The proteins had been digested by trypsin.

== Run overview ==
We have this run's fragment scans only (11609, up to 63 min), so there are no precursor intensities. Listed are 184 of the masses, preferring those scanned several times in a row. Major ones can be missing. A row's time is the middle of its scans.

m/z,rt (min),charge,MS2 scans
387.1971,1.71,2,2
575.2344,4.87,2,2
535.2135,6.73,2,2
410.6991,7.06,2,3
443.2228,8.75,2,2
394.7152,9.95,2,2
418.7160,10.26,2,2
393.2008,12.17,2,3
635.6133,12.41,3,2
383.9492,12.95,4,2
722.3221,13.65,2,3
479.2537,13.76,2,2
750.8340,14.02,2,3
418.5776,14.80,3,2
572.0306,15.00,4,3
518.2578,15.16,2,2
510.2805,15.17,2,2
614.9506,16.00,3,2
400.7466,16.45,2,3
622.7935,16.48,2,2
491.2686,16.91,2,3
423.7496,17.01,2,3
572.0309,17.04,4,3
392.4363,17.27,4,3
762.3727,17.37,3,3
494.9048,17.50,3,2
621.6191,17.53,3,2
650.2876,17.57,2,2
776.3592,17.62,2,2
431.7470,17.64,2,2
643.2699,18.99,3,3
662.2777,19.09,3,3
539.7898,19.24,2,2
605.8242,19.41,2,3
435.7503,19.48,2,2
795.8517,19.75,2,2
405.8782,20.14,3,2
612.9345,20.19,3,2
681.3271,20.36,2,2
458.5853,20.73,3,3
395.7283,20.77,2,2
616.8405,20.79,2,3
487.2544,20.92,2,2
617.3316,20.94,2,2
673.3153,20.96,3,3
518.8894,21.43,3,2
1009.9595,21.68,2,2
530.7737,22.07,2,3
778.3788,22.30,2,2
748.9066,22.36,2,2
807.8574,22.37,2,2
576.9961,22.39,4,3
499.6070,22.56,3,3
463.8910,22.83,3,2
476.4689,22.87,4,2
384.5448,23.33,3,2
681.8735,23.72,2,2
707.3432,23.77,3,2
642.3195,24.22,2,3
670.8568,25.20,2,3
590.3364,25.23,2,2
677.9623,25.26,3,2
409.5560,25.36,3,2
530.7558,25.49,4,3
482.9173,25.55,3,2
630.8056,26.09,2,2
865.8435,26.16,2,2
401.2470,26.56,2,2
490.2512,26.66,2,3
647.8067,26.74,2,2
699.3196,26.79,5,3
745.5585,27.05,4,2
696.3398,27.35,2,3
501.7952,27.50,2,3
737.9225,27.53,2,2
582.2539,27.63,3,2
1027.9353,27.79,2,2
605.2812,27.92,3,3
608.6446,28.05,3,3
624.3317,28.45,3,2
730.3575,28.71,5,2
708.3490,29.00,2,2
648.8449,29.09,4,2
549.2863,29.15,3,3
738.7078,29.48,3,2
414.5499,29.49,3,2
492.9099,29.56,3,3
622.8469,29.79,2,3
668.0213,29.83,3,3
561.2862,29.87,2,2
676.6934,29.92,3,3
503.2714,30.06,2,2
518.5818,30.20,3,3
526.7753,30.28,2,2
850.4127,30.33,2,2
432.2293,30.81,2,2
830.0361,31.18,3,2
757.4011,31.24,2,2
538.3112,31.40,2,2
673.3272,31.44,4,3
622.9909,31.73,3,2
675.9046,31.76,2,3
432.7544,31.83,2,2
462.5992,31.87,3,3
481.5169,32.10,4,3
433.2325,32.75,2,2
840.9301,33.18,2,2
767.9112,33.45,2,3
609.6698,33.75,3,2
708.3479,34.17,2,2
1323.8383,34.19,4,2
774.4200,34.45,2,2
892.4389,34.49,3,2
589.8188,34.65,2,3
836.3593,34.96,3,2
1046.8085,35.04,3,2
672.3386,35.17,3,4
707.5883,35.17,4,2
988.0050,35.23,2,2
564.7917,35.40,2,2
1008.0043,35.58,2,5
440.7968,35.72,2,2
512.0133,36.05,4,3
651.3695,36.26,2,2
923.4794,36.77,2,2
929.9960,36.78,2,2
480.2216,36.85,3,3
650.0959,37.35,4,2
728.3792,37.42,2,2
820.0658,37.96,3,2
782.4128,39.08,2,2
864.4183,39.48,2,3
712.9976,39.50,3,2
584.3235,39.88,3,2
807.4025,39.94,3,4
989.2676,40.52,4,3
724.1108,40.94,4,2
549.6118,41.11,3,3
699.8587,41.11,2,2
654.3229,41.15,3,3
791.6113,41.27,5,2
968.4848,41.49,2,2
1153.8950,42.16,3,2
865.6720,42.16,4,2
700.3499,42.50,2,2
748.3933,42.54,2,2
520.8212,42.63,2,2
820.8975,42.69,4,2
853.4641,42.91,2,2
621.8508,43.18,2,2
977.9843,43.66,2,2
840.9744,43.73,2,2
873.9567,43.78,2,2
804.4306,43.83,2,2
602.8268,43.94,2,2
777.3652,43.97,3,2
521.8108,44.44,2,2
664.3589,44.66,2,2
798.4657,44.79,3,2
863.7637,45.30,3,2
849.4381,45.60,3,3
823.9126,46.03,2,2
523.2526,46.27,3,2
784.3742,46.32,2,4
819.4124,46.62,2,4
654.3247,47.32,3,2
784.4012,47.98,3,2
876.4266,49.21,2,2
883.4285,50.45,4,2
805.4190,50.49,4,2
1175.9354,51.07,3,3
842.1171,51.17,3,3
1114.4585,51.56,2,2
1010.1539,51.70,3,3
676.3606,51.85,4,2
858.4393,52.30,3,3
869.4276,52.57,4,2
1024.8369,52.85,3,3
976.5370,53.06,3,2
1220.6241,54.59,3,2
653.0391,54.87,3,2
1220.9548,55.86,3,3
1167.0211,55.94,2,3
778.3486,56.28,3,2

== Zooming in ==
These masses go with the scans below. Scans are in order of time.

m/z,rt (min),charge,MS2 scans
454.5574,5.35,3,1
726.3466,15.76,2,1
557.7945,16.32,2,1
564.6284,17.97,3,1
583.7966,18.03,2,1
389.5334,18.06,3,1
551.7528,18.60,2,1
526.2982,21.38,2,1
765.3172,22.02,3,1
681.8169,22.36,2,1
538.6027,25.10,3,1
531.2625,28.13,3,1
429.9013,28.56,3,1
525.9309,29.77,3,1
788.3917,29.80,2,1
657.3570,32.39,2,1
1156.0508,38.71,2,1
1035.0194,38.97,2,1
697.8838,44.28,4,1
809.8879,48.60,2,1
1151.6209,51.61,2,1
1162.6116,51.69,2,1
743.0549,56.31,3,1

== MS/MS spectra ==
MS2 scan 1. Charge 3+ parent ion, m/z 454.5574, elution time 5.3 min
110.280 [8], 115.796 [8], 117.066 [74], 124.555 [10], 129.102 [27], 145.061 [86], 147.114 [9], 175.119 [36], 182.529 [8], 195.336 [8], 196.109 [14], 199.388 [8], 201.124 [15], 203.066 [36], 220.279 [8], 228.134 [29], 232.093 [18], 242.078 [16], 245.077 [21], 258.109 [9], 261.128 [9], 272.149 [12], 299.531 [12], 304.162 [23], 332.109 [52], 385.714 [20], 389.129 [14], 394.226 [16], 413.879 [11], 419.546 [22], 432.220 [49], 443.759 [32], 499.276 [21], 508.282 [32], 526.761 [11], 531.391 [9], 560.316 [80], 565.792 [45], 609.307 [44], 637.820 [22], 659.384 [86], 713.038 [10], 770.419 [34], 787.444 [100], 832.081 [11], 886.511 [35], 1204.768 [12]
Peaks accounted for:
175.119: y1 +R
304.162: y2 +E
432.220: y3 +Q
560.316: y4 +K
659.384: y5 +V
787.444: y6 +Q
394.226: y6^2
886.511: y7 +V
443.759: y7^2
508.282: y8^2 +E
565.792: y9^2 +D
609.307: y10^2 +S
637.820: y11^2 +G
145.061: b2 +SG
232.093: b3 +S
272.149: y4-NH3^2
770.419: y6-NH3
385.714: y6-NH3^2
499.276: y8-H2O^2
117.066: a2
203.066: SD internal
228.134: VQ internal
245.077: DE internal
258.109: QE internal
332.109: SDE internal
389.129: GSDE internal
ID: SGSDEVQVKQER
ID confidence: 90%

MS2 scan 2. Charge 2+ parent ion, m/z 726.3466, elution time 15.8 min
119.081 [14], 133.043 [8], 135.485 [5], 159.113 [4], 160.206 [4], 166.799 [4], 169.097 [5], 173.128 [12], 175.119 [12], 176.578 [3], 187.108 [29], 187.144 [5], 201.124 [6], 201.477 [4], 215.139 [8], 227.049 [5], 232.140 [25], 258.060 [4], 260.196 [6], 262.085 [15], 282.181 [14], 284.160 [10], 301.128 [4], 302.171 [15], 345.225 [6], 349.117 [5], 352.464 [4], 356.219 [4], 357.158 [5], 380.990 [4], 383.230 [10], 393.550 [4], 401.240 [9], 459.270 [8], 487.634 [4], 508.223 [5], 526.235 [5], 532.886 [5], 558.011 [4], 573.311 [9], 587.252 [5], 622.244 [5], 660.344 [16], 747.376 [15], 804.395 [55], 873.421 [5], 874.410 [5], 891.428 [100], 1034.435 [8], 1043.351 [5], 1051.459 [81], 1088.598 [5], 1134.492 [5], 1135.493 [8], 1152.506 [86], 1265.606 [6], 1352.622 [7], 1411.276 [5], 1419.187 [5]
Peaks accounted for:
175.119: y1 +R
232.140: y2 +G
345.225: y3 +I
459.270: y4 +N
573.311: y5 +N
660.344: y6 +S
747.376: y7 +S
804.395: y8 +G
891.428: y9 +S
1051.459: y10 +C(+57.02)
526.235: y10^2
1152.506: y11 +T
1352.622: y13 +SI
187.108: b2 +VS
401.240: b4 +IT
873.421: y9-H2O
874.410: y9-NH3
1034.435: y10-NH3
1134.492: y11-H2O
169.097: b2-H2O
282.181: b3-H2O
383.230: b4-H2O
159.113: a2
173.128: SI-CO internal
187.144: IT-CO internal
201.124: SI internal
215.139: IT internal
262.085: TC(+57.02) internal
284.160: SIT-H2O internal
302.171: SIT internal
349.117: TC(+57.02)S internal
133.043: C(cam) immonium
ID: VSITC(+57.02)SGSSNNIGR
ID confidence: 99%

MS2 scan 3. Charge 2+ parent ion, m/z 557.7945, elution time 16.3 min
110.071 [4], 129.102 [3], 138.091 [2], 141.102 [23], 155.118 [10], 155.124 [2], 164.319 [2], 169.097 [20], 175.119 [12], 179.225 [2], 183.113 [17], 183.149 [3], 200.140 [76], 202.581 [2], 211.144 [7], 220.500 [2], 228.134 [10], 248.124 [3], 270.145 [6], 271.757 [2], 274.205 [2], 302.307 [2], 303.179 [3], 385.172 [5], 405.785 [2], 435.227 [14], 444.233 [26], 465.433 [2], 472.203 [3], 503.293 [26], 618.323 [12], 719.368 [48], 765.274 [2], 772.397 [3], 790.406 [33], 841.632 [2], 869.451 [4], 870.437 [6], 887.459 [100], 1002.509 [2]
Peaks accounted for:
175.119: y1 +R
303.179: y2 +Q
503.293: y4 +SI
618.323: y5 +D
719.368: y6 +T
790.406: y7 +A
887.459: y8 +P
444.233: y8^2
228.134: b2 +NL
772.397: y7-H2O
869.451: y8-H2O
870.437: y8-NH3
435.227: y8-H2O^2
200.140: a2
141.102: PA-CO internal
169.097: PA internal
183.149: LP-CO internal
211.144: LP internal
270.145: PAT internal
385.172: PATD internal
472.203: PATDS internal
ID: NLPATDSIQR
ID confidence: 99%

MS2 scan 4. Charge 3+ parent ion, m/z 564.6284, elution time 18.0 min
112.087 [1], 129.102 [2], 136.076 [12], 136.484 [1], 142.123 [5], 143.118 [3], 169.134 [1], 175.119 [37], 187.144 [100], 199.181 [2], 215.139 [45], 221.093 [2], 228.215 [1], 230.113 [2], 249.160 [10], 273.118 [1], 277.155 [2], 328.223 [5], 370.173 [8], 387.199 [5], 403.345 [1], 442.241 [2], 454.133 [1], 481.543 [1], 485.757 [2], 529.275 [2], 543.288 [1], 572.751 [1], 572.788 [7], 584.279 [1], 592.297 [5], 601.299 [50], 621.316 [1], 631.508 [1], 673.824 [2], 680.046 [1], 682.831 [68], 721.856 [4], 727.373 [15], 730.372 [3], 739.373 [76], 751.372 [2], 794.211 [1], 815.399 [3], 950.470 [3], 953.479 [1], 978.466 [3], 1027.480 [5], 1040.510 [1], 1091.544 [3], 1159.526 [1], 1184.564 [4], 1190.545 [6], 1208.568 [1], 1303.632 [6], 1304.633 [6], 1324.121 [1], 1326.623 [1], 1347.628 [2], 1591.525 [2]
Peaks accounted for:
175.119: y1 +R
387.199: y3 +PD
543.288: y5 +GV
727.373: y7 +PS
442.241: y8^2 +R
485.757: y9^2 +S
529.275: y10^2 +S
572.788: y11^2 +S
601.299: y12^2 +G
682.831: y13^2 +Y
739.373: y14^2 +I
215.139: b2 +TI
328.223: b3 +I
273.118: y2-NH3
370.173: y3-NH3
953.479: y9-NH3
1040.510: y10-NH3
1184.564: y12-NH3
592.297: y12-H2O^2
1347.628: y13-NH3
673.824: y13-H2O^2
730.372: y14-H2O^2
187.144: a2
221.093: YG internal
249.160: IY-CO internal
277.155: IY internal
112.087: R-NH3 immonium
136.076: Y immonium
ID: TIIYGSSSRPSGVPDR
ID confidence: 99%

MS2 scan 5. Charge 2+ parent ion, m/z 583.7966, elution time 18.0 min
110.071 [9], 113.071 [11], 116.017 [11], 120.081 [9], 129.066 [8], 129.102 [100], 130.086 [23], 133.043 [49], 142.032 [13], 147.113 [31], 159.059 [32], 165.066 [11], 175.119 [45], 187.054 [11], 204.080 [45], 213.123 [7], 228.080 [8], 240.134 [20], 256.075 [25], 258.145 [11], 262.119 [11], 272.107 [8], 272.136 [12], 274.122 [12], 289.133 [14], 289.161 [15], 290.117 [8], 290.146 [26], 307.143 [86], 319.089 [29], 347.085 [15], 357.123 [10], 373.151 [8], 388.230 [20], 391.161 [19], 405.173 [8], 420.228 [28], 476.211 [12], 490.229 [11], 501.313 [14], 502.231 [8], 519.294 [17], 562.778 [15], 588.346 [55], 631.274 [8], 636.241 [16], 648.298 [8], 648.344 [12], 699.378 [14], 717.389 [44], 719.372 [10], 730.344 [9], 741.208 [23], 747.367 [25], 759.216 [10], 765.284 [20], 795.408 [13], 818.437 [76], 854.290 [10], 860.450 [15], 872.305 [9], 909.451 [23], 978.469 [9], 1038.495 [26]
Peaks accounted for:
147.113: y1 +K
307.143: y2 +C(+57.02)
420.228: y3 +L
519.294: y4 +V
648.344: y5 +E
795.408: y6 +F
909.451: y7 +N
1038.495: y8 +E
258.145: b2 +KE
648.298: b5 +NFE
747.367: b6 +V
860.450: b7 +L
129.102: y1-H2O
130.086: y1-NH3
289.133: y2-H2O
290.117: y2-NH3
240.134: b2-H2O
502.231: b4-NH3
631.274: b5-NH3
730.344: b6-NH3
719.372: a6
373.151: ENF-H2O internal
391.161: ENF internal
490.229: NFEV internal
120.081: F immonium
133.043: C(cam) immonium
ID: KENFEVLC(+57.02)K
ID confidence: 99%
Probable second peptide in the scan: EC(+57.02)C(+57.02)HGDLLEC(+57.02)ADDR/3 at m/z 583.89, with y1 175.119, y2 290.146, y3 405.173, y4 476.211, y5 636.241, b6 759.216, y6 765.284, b7 872.305

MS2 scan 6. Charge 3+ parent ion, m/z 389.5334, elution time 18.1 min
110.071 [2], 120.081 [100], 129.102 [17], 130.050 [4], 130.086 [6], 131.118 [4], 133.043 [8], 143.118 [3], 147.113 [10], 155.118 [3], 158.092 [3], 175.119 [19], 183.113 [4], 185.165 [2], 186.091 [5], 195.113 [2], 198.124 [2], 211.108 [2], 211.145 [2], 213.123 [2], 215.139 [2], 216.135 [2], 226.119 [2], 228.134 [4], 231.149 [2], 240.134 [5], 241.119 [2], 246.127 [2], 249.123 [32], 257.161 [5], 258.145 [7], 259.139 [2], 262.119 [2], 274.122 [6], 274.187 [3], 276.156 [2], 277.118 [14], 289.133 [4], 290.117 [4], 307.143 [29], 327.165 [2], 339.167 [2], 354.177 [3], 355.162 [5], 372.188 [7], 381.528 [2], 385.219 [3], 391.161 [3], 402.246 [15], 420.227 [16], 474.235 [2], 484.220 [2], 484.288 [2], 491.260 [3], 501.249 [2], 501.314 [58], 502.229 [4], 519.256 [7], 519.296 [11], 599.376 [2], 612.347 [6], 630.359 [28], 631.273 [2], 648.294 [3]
Same neutral mass as scan 5, in a different charge state and at about the same time. Recurring here: scan 5's b2, b5, y1, y2, y3 and y4.
Peaks accounted for:
147.113: y1 +K
307.143: y2 +C(+57.02)
420.227: y3 +L
519.296: y4 +V
258.145: b2 +KE
372.188: b3 +N
519.256: b4 +F
648.294: b5 +E
129.102: y1-H2O
130.086: y1-NH3
289.133: y2-H2O
290.117: y2-NH3
240.134: b2-H2O
241.119: b2-NH3
354.177: b3-H2O
355.162: b3-NH3
501.249: b4-H2O
502.229: b4-NH3
631.273: b5-NH3
491.260: a4
246.127: LC(+57.02)-CO internal
249.123: FE-CO internal
262.119: NF internal
274.122: LC(+57.02) internal
277.118: FE internal
391.161: ENF internal
120.081: F immonium
133.043: C(cam) immonium
ID: KENFEVLC(+57.02)K
ID confidence: 99%

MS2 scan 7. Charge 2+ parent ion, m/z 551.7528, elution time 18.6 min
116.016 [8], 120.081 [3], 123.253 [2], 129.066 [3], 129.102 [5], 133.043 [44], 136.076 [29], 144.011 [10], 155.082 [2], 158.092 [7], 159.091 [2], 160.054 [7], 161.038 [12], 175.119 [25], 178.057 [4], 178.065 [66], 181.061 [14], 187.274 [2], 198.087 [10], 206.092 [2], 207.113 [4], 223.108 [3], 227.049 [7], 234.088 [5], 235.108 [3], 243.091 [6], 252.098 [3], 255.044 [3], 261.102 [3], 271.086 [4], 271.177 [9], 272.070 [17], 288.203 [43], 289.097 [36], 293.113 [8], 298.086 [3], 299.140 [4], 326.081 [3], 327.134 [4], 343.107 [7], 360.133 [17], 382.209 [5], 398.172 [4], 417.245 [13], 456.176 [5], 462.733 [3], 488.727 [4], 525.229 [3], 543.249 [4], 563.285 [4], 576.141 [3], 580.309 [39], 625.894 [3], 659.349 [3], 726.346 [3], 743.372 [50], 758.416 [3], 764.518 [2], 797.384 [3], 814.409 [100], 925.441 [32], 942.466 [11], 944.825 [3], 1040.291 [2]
Peaks accounted for:
175.119: y1 +R
288.203: y2 +L
417.245: y3 +E
580.309: y4 +Y
743.372: y5 +Y
814.409: y6 +A
942.466: y7 +Q
289.097: b2 +C(+57.02)Q
360.133: b3 +A
158.092: y1-NH3
271.177: y2-NH3
563.285: y4-NH3
726.346: y5-NH3
797.384: y6-NH3
925.441: y7-NH3
462.733: y7-H2O^2
271.086: b2-H2O
272.070: b2-NH3
343.107: b3-NH3
133.043: a1
261.102: a2
207.113: AY-CO internal
235.108: AY internal
293.113: YE internal
299.140: YY-CO internal
327.134: YY internal
398.172: AYY internal
456.176: YYE internal
136.076: Y immonium
ID: C(+57.02)QAYYELR
ID confidence: 99%

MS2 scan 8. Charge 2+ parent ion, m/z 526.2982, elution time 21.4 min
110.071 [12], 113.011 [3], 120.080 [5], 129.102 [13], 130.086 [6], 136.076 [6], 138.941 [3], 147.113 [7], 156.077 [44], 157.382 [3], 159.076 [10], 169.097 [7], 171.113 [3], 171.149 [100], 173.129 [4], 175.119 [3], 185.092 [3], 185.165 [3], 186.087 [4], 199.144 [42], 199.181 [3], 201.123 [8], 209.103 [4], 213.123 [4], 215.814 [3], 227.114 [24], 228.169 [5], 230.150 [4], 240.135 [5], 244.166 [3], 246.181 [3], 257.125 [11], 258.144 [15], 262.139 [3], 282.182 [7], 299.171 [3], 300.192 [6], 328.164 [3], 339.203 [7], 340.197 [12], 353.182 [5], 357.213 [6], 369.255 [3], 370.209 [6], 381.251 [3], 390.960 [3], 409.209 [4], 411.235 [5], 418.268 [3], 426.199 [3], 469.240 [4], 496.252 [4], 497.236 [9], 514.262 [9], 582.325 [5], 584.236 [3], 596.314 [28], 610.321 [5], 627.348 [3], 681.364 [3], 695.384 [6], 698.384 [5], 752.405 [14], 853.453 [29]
Peaks accounted for:
156.077: y1 +H
227.114: y2 +A
340.197: y3 +L
411.235: y4 +A
596.314: y6 +AN
695.384: y7 +V
752.405: y8 +G
853.453: y9 +T
199.144: b2 +VV
300.192: b3 +T
357.213: b4 +G
209.103: y2-H2O
282.182: b3-H2O
339.203: b4-H2O
171.149: a2
159.076: TG internal
171.113: VA internal
173.129: VT-CO internal
186.087: AN internal
201.123: VT internal
240.135: VTG-H2O internal
257.125: ANA internal
258.144: VTG internal
299.171: NAL internal
370.209: ANAL internal
110.071: H immonium
ID: VVTGVANALAH
ID confidence: 99%

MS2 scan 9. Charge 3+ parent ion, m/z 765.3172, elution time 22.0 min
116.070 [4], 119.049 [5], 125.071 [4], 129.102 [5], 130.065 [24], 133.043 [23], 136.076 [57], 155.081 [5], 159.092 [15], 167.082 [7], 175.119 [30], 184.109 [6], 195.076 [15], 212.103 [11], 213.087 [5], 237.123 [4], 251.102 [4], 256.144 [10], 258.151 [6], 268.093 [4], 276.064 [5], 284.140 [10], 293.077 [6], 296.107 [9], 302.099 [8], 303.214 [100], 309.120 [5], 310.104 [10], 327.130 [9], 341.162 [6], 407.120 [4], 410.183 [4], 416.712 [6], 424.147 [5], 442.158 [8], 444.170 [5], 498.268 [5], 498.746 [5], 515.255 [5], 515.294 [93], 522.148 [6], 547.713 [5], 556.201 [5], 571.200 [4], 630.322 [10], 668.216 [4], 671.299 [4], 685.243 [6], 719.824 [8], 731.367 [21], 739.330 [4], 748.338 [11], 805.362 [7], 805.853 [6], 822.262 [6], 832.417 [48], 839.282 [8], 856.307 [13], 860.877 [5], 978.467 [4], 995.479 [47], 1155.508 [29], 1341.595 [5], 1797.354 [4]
Peaks accounted for:
175.119: y1 +R
303.214: y2 +K
515.294: y4 +PD
258.151: y4^2
630.322: y5 +D
731.367: y6 +T
832.417: y7 +T
416.712: y7^2
995.479: y8 +Y
1155.508: y9 +C(+57.02)
1341.595: y10 +W
671.299: y10^2
719.824: y11^2 +P
748.338: y12^2 +G
805.362: y13^2 +N
212.103: b2 +NP
327.130: b3 +D
556.201: b5 +ND
685.243: b6 +E
856.307: b8 +NG
498.268: y4-NH3
739.330: y12-H2O^2
860.877: y14-H2O^2
195.076: b2-NH3
309.120: b3-H2O
310.104: b3-NH3
424.147: b4-NH3
668.216: b6-NH3
839.282: b8-NH3
184.109: a2
155.081: GP internal
213.087: PD internal
256.144: PW-CO internal
284.140: PW internal
341.162: GPW internal
442.158: PDND internal
444.170: PWC(+57.02) internal
571.200: PDNDE internal
133.043: C(cam) immonium
136.076: Y immonium
159.092: W immonium
ID: NPDNDENGPWC(+57.02)YTTDPDKR
ID confidence: 99%

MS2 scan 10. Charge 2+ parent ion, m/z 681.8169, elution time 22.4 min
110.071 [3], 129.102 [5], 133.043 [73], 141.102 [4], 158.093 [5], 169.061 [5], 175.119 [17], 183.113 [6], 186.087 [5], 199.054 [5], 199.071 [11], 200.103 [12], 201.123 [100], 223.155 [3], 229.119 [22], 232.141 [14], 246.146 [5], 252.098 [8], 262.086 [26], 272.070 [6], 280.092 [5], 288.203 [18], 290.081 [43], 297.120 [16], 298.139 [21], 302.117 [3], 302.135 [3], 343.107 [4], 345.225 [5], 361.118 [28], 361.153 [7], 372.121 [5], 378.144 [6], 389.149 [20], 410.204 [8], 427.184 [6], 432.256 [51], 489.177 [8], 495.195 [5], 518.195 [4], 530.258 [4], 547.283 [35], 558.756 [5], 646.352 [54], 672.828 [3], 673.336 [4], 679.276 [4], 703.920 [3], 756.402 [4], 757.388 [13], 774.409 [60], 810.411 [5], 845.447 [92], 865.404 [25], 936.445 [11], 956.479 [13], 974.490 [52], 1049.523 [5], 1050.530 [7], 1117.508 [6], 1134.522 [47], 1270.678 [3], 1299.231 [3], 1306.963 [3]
Peaks accounted for:
175.119: y1 +R
232.141: y2 +G
345.225: y3 +L
432.256: y4 +S
547.283: y5 +N(+0.98)
646.352: y6 +V
774.409: y7 +Q
845.447: y8 +A
974.490: y9 +E
1134.522: y10 +C(+57.02)
229.119: b2 +DI
389.149: b3 +C(+57.02)
518.195: b4 +E
158.093: y1-NH3
530.258: y5-NH3
756.402: y7-H2O
757.388: y7-NH3
956.479: y9-H2O
558.756: y10-H2O^2
201.123: a2
361.153: a3
200.103: AQ internal
262.086: C(+57.02)E-CO internal
272.070: C(+57.02)E-H2O internal
290.081: C(+57.02)E internal
302.135: VN(+0.98)S internal
343.107: C(+57.02)EA-H2O internal
361.118: C(+57.02)EA internal
489.177: C(+57.02)EAQ internal
133.043: C(cam) immonium
ID: DIC(+57.02)EAQVN(+0.98)SLGR
ID confidence: 99%

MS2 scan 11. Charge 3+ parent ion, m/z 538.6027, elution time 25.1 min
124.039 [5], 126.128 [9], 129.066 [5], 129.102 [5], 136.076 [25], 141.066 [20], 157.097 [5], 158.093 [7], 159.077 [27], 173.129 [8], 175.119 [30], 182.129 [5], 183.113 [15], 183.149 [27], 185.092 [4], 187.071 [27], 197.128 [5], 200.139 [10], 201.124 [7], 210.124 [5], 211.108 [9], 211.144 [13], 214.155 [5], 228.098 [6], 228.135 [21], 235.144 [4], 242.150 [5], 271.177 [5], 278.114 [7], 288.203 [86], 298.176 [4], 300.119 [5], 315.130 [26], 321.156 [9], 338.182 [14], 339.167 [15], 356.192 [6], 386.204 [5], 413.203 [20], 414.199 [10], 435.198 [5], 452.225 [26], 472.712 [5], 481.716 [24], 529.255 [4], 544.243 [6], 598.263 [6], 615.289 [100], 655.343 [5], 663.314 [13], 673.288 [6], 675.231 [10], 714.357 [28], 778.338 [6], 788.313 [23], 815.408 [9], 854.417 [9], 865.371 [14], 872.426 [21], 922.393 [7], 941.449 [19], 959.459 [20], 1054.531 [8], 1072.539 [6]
Peaks accounted for:
175.119: y1 +R
338.182: y2 +Y
452.225: y3 +N
615.289: y4 +Y
714.357: y5 +V
815.408: y6 +T
872.426: y7 +G
959.459: y8 +S
1072.539: y9 +L
187.071: b2 +GE
315.130: b3 +Q
414.199: b4 +V
655.343: b6 +QL
158.093: y1-NH3
321.156: y2-NH3
435.198: y3-NH3
598.263: y4-NH3
854.417: y7-H2O
941.449: y8-H2O
1054.531: y9-H2O
159.077: a2
386.204: a4
173.129: LS-CO internal
183.113: LS-H2O internal
200.139: QV-CO internal
201.124: LS internal
214.155: QL-CO internal
228.135: QV internal
242.150: QL internal
278.114: YN internal
356.192: QVQ internal
136.076: Y immonium
ID: GEQVQLSGTVYNYR
ID confidence: 99%

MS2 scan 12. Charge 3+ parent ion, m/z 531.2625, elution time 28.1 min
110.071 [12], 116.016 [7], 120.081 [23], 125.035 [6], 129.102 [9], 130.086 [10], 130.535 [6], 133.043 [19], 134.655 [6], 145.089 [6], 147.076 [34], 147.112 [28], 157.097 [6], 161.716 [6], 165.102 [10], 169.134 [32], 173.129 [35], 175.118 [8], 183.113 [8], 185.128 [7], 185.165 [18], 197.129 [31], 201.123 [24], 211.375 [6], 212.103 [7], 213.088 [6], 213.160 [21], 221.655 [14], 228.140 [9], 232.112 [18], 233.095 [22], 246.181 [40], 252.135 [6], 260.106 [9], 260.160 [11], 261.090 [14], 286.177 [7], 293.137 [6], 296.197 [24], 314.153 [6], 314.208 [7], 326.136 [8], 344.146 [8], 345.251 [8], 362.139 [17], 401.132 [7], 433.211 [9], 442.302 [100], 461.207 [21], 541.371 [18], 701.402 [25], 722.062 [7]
Peaks accounted for:
147.112: y1 +K
246.181: y2 +V
345.251: y3 +V
173.129: y3^2
442.302: y4 +P
221.655: y4^2
541.371: y5 +V
701.402: y6 +C(+57.02)
201.123: b2 +VT
129.102: y1-H2O
130.086: y1-NH3
183.113: b2-H2O
296.197: VPV internal
326.136: EVD-H2O internal
344.146: EVD internal
133.043: C(cam) immonium
ID: VTM(+15.99)EVDAEC(+57.02)VPVVK
ID confidence: 99%

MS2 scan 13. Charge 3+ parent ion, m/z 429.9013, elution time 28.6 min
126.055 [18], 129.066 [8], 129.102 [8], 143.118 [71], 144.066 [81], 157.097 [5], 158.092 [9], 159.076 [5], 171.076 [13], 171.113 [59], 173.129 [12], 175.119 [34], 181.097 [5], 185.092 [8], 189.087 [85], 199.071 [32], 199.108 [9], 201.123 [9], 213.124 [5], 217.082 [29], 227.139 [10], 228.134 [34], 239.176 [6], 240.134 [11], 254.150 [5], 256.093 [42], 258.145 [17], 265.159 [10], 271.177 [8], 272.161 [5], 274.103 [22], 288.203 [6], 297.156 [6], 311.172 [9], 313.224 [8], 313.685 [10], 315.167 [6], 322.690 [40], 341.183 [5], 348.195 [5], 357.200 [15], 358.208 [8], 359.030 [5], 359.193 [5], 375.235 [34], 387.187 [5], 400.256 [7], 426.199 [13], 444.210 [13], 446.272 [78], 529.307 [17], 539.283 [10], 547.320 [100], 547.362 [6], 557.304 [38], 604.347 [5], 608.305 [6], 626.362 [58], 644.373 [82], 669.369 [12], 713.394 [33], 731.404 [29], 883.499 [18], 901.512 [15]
Peaks accounted for:
175.119: y1 +R
288.203: y2 +L
375.235: y3 +S
446.272: y4 +A
547.320: y5 +T
644.373: y6 +P
322.690: y6^2
731.404: y7 +S
901.512: y9 +GL
217.082: b2 +DT
274.103: b3 +G
387.187: b4 +L
444.210: b5 +G
158.092: y1-NH3
271.177: y2-NH3
358.208: y3-NH3
529.307: y5-H2O
265.159: y5-H2O^2
626.362: y6-H2O
313.685: y6-H2O^2
713.394: y7-H2O
357.200: y7-H2O^2
883.499: y9-H2O
199.071: b2-H2O
256.093: b3-H2O
426.199: b5-H2O
539.283: b6-H2O
189.087: a2
359.193: a4
143.118: GL-CO internal
157.097: SP-CO internal
159.076: TG internal
171.113: GL internal
173.129: LS-CO internal
181.097: PT-H2O internal
185.092: SP internal
199.108: PT internal
201.123: LS internal
228.134: GLG internal
240.134: GLS-H2O internal
254.150: TGL-H2O internal
258.145: GLS internal
272.161: TGL internal
ID: DTGLGLSPTASLR
ID confidence: 99%

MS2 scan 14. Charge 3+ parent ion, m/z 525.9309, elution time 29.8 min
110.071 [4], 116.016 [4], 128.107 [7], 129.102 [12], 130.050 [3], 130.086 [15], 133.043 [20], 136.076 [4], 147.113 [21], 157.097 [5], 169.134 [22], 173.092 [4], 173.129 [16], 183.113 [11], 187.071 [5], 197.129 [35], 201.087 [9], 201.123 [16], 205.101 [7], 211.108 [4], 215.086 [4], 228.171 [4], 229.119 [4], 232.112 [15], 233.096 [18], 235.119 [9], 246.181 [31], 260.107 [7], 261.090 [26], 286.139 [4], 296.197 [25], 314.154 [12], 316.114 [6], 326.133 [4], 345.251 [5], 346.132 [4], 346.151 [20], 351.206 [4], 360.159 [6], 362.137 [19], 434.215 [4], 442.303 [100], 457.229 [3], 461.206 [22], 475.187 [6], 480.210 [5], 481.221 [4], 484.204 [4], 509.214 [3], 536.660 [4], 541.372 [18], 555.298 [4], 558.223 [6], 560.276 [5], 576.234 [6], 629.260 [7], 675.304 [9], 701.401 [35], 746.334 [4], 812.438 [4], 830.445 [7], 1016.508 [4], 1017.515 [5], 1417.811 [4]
Against scan 12, this peptide measures about 15.99 Da lighter. Recurring here: that scan's b2, y1, y2, y3, y3^2, y4, y5 and y6.
Peaks accounted for:
147.113: y1 +K
246.181: y2 +V
345.251: y3 +V
173.129: y3^2
442.303: y4 +P
541.372: y5 +V
701.401: y6 +C(+57.02)
351.206: y6^2
830.445: y7 +E
1016.508: y9 +DA
201.123: b2 +VT
461.206: b4 +ME
560.276: b5 +V
675.304: b6 +D
746.334: b7 +A
129.102: y1-H2O
130.086: y1-NH3
228.171: y2-H2O
812.438: y7-H2O
183.113: b2-H2O
314.154: b3-H2O
169.134: VP-CO internal
173.092: AE-CO internal
187.071: DA internal
197.129: VP internal
201.087: AE internal
205.101: TM-CO internal
211.108: EV-H2O internal
215.086: TM-H2O internal
229.119: EV internal
232.112: C(+57.02)V-CO internal
233.096: TM internal
260.107: C(+57.02)V internal
261.090: ME internal
286.139: VDA internal
296.197: VPV internal
316.114: DAE internal
360.159: MEV internal
362.137: TME internal
475.187: MEVD internal
133.043: C(cam) immonium
1017.515: y9 iso1
ID: VTMEVDAEC(+57.02)VPVVK
ID confidence: 99%

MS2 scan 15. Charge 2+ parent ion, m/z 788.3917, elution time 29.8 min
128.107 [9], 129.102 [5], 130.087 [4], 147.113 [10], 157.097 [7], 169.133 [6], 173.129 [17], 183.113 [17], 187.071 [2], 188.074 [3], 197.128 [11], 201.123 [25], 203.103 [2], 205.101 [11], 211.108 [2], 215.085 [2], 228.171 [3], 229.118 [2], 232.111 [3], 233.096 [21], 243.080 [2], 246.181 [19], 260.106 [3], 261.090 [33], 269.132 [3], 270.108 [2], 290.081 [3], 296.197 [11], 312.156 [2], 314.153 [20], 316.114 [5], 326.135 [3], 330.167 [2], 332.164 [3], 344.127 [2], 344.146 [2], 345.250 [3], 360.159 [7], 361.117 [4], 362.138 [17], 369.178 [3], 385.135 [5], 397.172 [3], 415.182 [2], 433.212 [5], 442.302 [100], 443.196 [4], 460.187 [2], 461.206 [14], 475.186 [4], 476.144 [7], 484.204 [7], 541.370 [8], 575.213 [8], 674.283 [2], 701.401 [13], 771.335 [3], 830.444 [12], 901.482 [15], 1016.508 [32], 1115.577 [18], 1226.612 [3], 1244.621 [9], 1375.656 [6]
The same neutral mass as scan 14, at another charge and at about the same time. Recurring here: scan 14's y1, y2, y3, y4, y5, y6, y7 and y9.
Peaks accounted for:
147.113: y1 +K
246.181: y2 +V
345.250: y3 +V
442.302: y4 +P
541.370: y5 +V
701.401: y6 +C(+57.02)
830.444: y7 +E
901.482: y8 +A
1016.508: y9 +D
1115.577: y10 +V
1244.621: y11 +E
1375.656: y12 +M
201.123: b2 +VT
332.164: b3 +M
461.206: b4 +E
129.102: y1-H2O
130.087: y1-NH3
228.171: y2-H2O
1226.612: y11-H2O
183.113: b2-H2O
314.153: b3-H2O
443.196: b4-H2O
173.129: a2
433.212: a4
169.133: VP-CO internal
187.071: DA internal
197.128: VP internal
205.101: TM-CO internal
211.108: EV-H2O internal
215.085: TM-H2O internal
229.118: EV internal
232.111: C(+57.02)V-CO internal
233.096: TM internal
243.080: ME-H2O internal
260.106: C(+57.02)V internal
261.090: ME internal
290.081: EC(+57.02) internal
296.197: VPV internal
316.114: DAE internal
326.135: EVD-H2O internal
344.127: TME-H2O internal
344.146: EVD internal
360.159: MEV internal
361.117: AEC(+57.02) internal
362.138: TME internal
415.182: EVDA internal
460.187: AEC(+57.02)V internal
475.186: MEVD internal
476.144: DAEC(+57.02) internal
ID: VTMEVDAEC(+57.02)VPVVK
ID confidence: 99%

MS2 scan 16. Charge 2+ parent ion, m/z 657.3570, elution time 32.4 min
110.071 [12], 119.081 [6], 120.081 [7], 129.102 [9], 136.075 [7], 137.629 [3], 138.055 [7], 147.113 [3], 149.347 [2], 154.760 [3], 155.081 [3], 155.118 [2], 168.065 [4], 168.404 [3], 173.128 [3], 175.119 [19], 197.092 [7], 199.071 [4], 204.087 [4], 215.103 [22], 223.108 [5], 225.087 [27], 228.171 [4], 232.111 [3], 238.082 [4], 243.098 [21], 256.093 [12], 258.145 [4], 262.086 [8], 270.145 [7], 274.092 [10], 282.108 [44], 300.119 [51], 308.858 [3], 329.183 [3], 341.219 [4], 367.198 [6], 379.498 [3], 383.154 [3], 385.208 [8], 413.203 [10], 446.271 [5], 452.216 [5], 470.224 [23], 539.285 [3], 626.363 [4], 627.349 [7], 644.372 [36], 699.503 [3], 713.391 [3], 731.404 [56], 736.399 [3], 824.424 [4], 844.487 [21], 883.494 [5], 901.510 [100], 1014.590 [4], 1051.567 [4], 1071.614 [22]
Compared with scan 13, the neutral mass is about 26.02 Da heavier. Recurring here: that scan's y1, y4, y6, y7 and y9. Moved by the same mass: scan 13's b2 to 243.098, b3 to 300.119, b4 to 413.203, b5 to 470.224.
Peaks accounted for:
175.119: y1 +R
446.271: y4 +ASL
644.372: y6 +PT
731.404: y7 +S
844.487: y8 +L
901.510: y9 +G
1014.590: y10 +L
1071.614: y11 +G
243.098: b2 +(+26.02)-DT
300.119: b3 +G
413.203: b4 +L
470.224: b5 +G
626.363: y6-H2O
627.349: y6-NH3
713.391: y7-H2O
883.494: y9-H2O
225.087: b2-H2O
282.108: b3-H2O
452.216: b5-H2O
215.103: a2
385.208: a4
258.145: GLS internal
270.145: PTA internal
329.183: TGLG internal
341.219: GLGL internal
ID: (+26.02)-DTGLGLSPTASLR
ID confidence: 85%

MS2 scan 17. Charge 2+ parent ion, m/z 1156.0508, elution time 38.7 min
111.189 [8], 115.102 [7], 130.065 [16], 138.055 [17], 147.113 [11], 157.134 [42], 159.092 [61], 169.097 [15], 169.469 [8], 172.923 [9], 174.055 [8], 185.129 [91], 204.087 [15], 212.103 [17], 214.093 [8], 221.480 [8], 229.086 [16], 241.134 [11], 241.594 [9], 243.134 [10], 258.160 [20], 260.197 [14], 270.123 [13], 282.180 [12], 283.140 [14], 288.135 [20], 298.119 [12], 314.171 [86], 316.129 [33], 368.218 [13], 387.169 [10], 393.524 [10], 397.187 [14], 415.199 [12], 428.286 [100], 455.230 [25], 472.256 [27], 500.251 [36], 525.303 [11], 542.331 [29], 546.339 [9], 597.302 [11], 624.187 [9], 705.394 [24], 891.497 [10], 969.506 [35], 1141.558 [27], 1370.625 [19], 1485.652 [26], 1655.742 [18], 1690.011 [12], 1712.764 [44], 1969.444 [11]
Peaks accounted for:
147.113: y1 +K
260.197: y2 +L
428.286: y4 +PA
542.331: y5 +N
705.394: y6 +Y
969.506: y8 +TY
1141.558: y10 +GD
1370.625: y12 +ND
1485.652: y13 +D
1655.742: y15 +GI
1712.764: y16 +G
185.129: b2 +AL
314.171: b3 +E
500.251: b4 +W
525.303: y5-NH3
157.134: a2
472.256: a4
169.097: PA internal
212.103: NP internal
243.134: LE internal
282.180: PAL internal
283.140: NPA internal
288.135: EW-CO internal
298.119: EW-H2O internal
316.129: EW internal
397.187: EWV-H2O internal
415.199: EWV internal
159.092: W immonium
ID: ALEWVGGIDNDGDTYYNPALK
ID confidence: 99%

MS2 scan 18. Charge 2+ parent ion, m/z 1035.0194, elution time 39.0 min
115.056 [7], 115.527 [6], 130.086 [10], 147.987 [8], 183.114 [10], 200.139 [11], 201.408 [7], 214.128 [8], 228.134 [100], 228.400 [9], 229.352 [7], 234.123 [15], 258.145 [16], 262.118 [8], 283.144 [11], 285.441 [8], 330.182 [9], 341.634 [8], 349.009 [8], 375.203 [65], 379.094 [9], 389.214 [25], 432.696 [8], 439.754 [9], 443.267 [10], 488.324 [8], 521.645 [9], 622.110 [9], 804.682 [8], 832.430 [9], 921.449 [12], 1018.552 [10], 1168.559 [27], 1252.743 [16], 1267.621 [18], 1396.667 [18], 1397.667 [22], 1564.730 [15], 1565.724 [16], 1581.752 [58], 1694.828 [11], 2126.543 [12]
Peaks accounted for:
389.214: y3 +NQK
1168.559: y10
1267.621: y11 +V
1396.667: y12 +E
1581.752: y14 +GQ
1694.828: y15 +L
921.449: y16^2 +F
228.134: b2 +IN
375.203: b3 +F
130.086: y1-NH3
258.145: y2-NH3
1564.730: y14-NH3
200.139: a2
234.123: NF-CO internal
262.118: NF internal
1397.667: y12 iso1
1565.724: y14-NH3 iso1
ID: INFLGQEVSLNVNTENQK and a sodium ion in place of a proton (+21.982 Da), position not fixed by the fragments
ID confidence: 40%

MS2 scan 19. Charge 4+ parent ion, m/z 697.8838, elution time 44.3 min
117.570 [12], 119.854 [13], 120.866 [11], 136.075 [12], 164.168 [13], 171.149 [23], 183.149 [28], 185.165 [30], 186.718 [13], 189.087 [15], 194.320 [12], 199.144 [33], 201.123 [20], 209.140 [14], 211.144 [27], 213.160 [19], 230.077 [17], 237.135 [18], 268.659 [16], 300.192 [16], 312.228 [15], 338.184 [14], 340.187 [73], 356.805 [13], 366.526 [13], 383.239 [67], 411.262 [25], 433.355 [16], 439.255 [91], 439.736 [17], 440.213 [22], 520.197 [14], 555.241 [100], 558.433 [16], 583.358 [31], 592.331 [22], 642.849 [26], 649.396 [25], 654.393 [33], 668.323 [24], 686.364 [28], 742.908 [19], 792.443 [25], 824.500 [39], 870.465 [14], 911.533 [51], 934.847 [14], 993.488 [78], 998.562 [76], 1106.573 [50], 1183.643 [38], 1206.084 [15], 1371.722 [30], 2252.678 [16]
Peaks accounted for:
383.239: y3 +HVK
583.358: y5 +TV
654.393: y6 +A
824.500: y8 +GL
911.533: y9 +S
998.562: y10 +S
1183.643: y12 +GQ
592.331: y12^2
642.849: y13^2 +T
1371.722: y14 +S
686.364: y14^2
742.908: y15^2 +L
792.443: y16^2 +V
211.144: b2 +PI
340.187: b3 +E
439.255: b4 +V
649.396: b6 +PL
993.488: b9 +NDD
1106.573: b10 +L
183.149: a2
411.262: a4
171.149: VV-CO internal
185.165: LV-CO internal
189.087: ST internal
199.144: VV internal
201.123: LS internal
209.140: VH-CO internal
213.160: LV internal
230.077: ND internal
237.135: VH internal
300.192: VLS internal
312.228: LVV internal
338.184: TVH internal
440.213: PLND internal
555.241: PLNDD internal
668.323: PLNDDL internal
ID: PIEVPLNDDLVVLSTGQSSGLATVHVK
ID confidence: 99%

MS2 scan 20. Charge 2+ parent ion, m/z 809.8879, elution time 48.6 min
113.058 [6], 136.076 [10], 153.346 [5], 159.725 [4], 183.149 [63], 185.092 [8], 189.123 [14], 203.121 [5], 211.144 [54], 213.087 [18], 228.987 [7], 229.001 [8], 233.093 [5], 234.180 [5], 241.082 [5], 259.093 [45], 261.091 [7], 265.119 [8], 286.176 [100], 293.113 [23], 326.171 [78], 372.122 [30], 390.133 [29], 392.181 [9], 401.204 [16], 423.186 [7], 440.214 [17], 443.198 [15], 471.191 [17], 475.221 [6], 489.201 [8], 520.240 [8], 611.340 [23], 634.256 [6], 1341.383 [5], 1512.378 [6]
Peaks accounted for:
189.123: y2 +LG
286.176: y3 +P
401.204: y4 +D
611.340: y6 +PL
259.093: b2 +EE
390.133: b3 +M
489.201: b4 +V
241.082: b2-H2O
372.122: b3-H2O
471.191: b4-H2O
634.256: b5-H2O
183.149: PL-CO internal
185.092: DP-CO internal
211.144: PL internal
213.087: DP internal
233.093: EM-CO internal
261.091: EM internal
265.119: YE-CO internal
293.113: YE internal
326.171: PLD internal
392.181: VYE internal
440.214: NPLD internal
520.240: YELN internal
136.076: Y immonium
ID: EEMVYELNPLDPLG
ID confidence: 99%

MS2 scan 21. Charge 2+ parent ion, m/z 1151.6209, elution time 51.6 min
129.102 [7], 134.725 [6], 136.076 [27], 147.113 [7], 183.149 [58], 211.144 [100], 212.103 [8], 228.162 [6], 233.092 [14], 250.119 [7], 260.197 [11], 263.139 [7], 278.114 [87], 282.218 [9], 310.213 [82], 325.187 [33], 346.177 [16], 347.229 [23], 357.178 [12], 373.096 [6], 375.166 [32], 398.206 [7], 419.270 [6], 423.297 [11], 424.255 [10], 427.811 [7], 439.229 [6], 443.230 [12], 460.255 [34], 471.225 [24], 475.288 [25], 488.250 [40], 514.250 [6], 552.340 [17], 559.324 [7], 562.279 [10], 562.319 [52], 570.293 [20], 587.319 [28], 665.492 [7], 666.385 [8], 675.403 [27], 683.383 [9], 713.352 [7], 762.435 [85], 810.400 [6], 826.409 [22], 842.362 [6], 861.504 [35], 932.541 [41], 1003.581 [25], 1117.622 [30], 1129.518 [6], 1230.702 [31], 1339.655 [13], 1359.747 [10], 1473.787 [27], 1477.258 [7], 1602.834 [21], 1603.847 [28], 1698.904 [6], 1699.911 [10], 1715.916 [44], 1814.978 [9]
Peaks accounted for:
147.113: y1 +K
260.197: y2 +L
347.229: y3 +S
475.288: y5 +GA
562.319: y6 +S
675.403: y7 +L
762.435: y8 +S
861.504: y9 +V
932.541: y10 +A
1003.581: y11 +A
1117.622: y12 +N
1230.702: y13 +L
1359.747: y14 +E
1473.787: y15 +N
1602.834: y16 +E
1715.916: y17 +L
1814.978: y18 +V
278.114: b2 +YN
375.166: b3 +P
488.250: b4 +L
587.319: b5 +V
129.102: y1-H2O
1698.904: y17-NH3
471.225: b4-NH3
570.293: b5-NH3
683.383: b6-NH3
250.119: a2
460.255: a4
559.324: a5
183.149: PL-CO internal
211.144: PL internal
212.103: NP internal
310.213: PLV internal
325.187: NPL internal
357.178: LEN internal
423.297: PLVL internal
424.255: NPLV internal
552.340: PLVLE internal
666.385: PLVLEN internal
136.076: Y immonium
1603.847: y16 iso1
1699.911: y17-NH3 iso1
ID: YNPLVLENELNAAVSLSGASLK
ID confidence: 99%

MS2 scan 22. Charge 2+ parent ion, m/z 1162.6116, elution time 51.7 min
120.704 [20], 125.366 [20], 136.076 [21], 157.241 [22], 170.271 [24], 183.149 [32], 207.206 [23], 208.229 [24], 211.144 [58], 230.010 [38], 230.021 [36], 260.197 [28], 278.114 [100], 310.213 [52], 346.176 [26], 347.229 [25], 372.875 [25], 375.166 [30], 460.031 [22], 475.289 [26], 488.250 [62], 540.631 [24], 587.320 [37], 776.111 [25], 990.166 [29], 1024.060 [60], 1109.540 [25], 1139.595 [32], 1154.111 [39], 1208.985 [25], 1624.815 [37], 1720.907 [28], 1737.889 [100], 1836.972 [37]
Peaks accounted for:
260.197: y2 +LK
347.229: y3 +S
475.289: y5 +GA
1624.815: y16
1737.889: y17 +L
1836.972: y18 +V
1024.060: y20^2 +PL
278.114: b2 +YN
375.166: b3 +P
488.250: b4 +L
587.320: b5 +V
183.149: PL-CO internal
211.144: PL internal
310.213: PLV internal
136.076: Y immonium
ID: YNPLVLENELNAAVSLSGASLK plus a sodium ion in place of a proton (+21.982 Da), site not determined
ID confidence: 40%

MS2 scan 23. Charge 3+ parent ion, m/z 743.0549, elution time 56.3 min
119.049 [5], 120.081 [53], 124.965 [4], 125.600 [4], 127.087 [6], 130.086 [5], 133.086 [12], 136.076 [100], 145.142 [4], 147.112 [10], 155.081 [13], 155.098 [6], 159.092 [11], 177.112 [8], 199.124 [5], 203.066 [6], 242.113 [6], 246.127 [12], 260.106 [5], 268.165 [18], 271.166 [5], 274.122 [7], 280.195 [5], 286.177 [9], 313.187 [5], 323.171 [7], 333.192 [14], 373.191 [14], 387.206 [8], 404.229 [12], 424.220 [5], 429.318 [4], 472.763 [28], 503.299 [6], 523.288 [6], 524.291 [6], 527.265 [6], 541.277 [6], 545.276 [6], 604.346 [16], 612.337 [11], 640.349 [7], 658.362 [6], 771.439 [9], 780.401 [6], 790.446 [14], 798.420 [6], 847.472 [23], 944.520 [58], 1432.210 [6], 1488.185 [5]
Peaks accounted for:
147.112: y1 +K
333.192: y2 +W
404.229: y3 +A
503.299: y4 +V
604.346: y5 +T
790.446: y7 +SV
847.472: y8 +G
944.520: y9 +P
472.763: y9^2
286.177: b3 +ATL
545.276: b5 +VC(+57.02)
658.362: b6 +L
771.439: b7 +I
130.086: y1-NH3
387.206: y3-NH3
155.081: b2-H2O
268.165: b3-H2O
527.265: b5-H2O
640.349: b6-H2O
203.066: SD internal
242.113: PGS internal
246.127: C(+57.02)L-CO internal
260.106: VC(+57.02) internal
274.122: C(+57.02)L internal
373.191: LVC(+57.02) internal
120.081: F immonium
136.076: Y immonium
159.092: W immonium
ID: ATLVC(+57.02)LISDFYPGSVTVAWK
ID confidence: 99%

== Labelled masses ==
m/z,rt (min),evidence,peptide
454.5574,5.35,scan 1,SGSDEVQVKQER
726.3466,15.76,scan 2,VSITC(+57.02)SGSSNNIGR
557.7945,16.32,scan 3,NLPATDSIQR
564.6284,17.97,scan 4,TIIYGSSSRPSGVPDR
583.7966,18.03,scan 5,KENFEVLC(+57.02)K
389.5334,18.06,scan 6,KENFEVLC(+57.02)K
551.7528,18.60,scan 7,C(+57.02)QAYYELR
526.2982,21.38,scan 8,VVTGVANALAH
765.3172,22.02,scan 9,NPDNDENGPWC(+57.02)YTTDPDKR
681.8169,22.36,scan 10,DIC(+57.02)EAQVN(+0.98)SLGR
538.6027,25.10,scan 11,GEQVQLSGTVYNYR
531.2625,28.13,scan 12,VTM(+15.99)EVDAEC(+57.02)VPVVK
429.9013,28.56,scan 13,DTGLGLSPTASLR
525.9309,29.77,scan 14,VTMEVDAEC(+57.02)VPVVK
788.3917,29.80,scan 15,VTMEVDAEC(+57.02)VPVVK
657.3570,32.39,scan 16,(+26.02)-DTGLGLSPTASLR
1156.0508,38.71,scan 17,ALEWVGGIDNDGDTYYNPALK
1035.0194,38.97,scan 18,INFLGQEVSLNVNTENQK with a sodium ion in place of a proton (+21.982 Da); the site is not settled (only a guess)
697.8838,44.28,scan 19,PIEVPLNDDLVVLSTGQSSGLATVHVK
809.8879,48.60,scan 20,EEMVYELNPLDPLG
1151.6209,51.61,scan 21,YNPLVLENELNAAVSLSGASLK
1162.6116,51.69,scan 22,YNPLVLENELNAAVSLSGASLK with a sodium ion in place of a proton (+21.982 Da); the site is not settled (only a guess)
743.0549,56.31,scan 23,ATLVC(+57.02)LISDFYPGSVTVAWK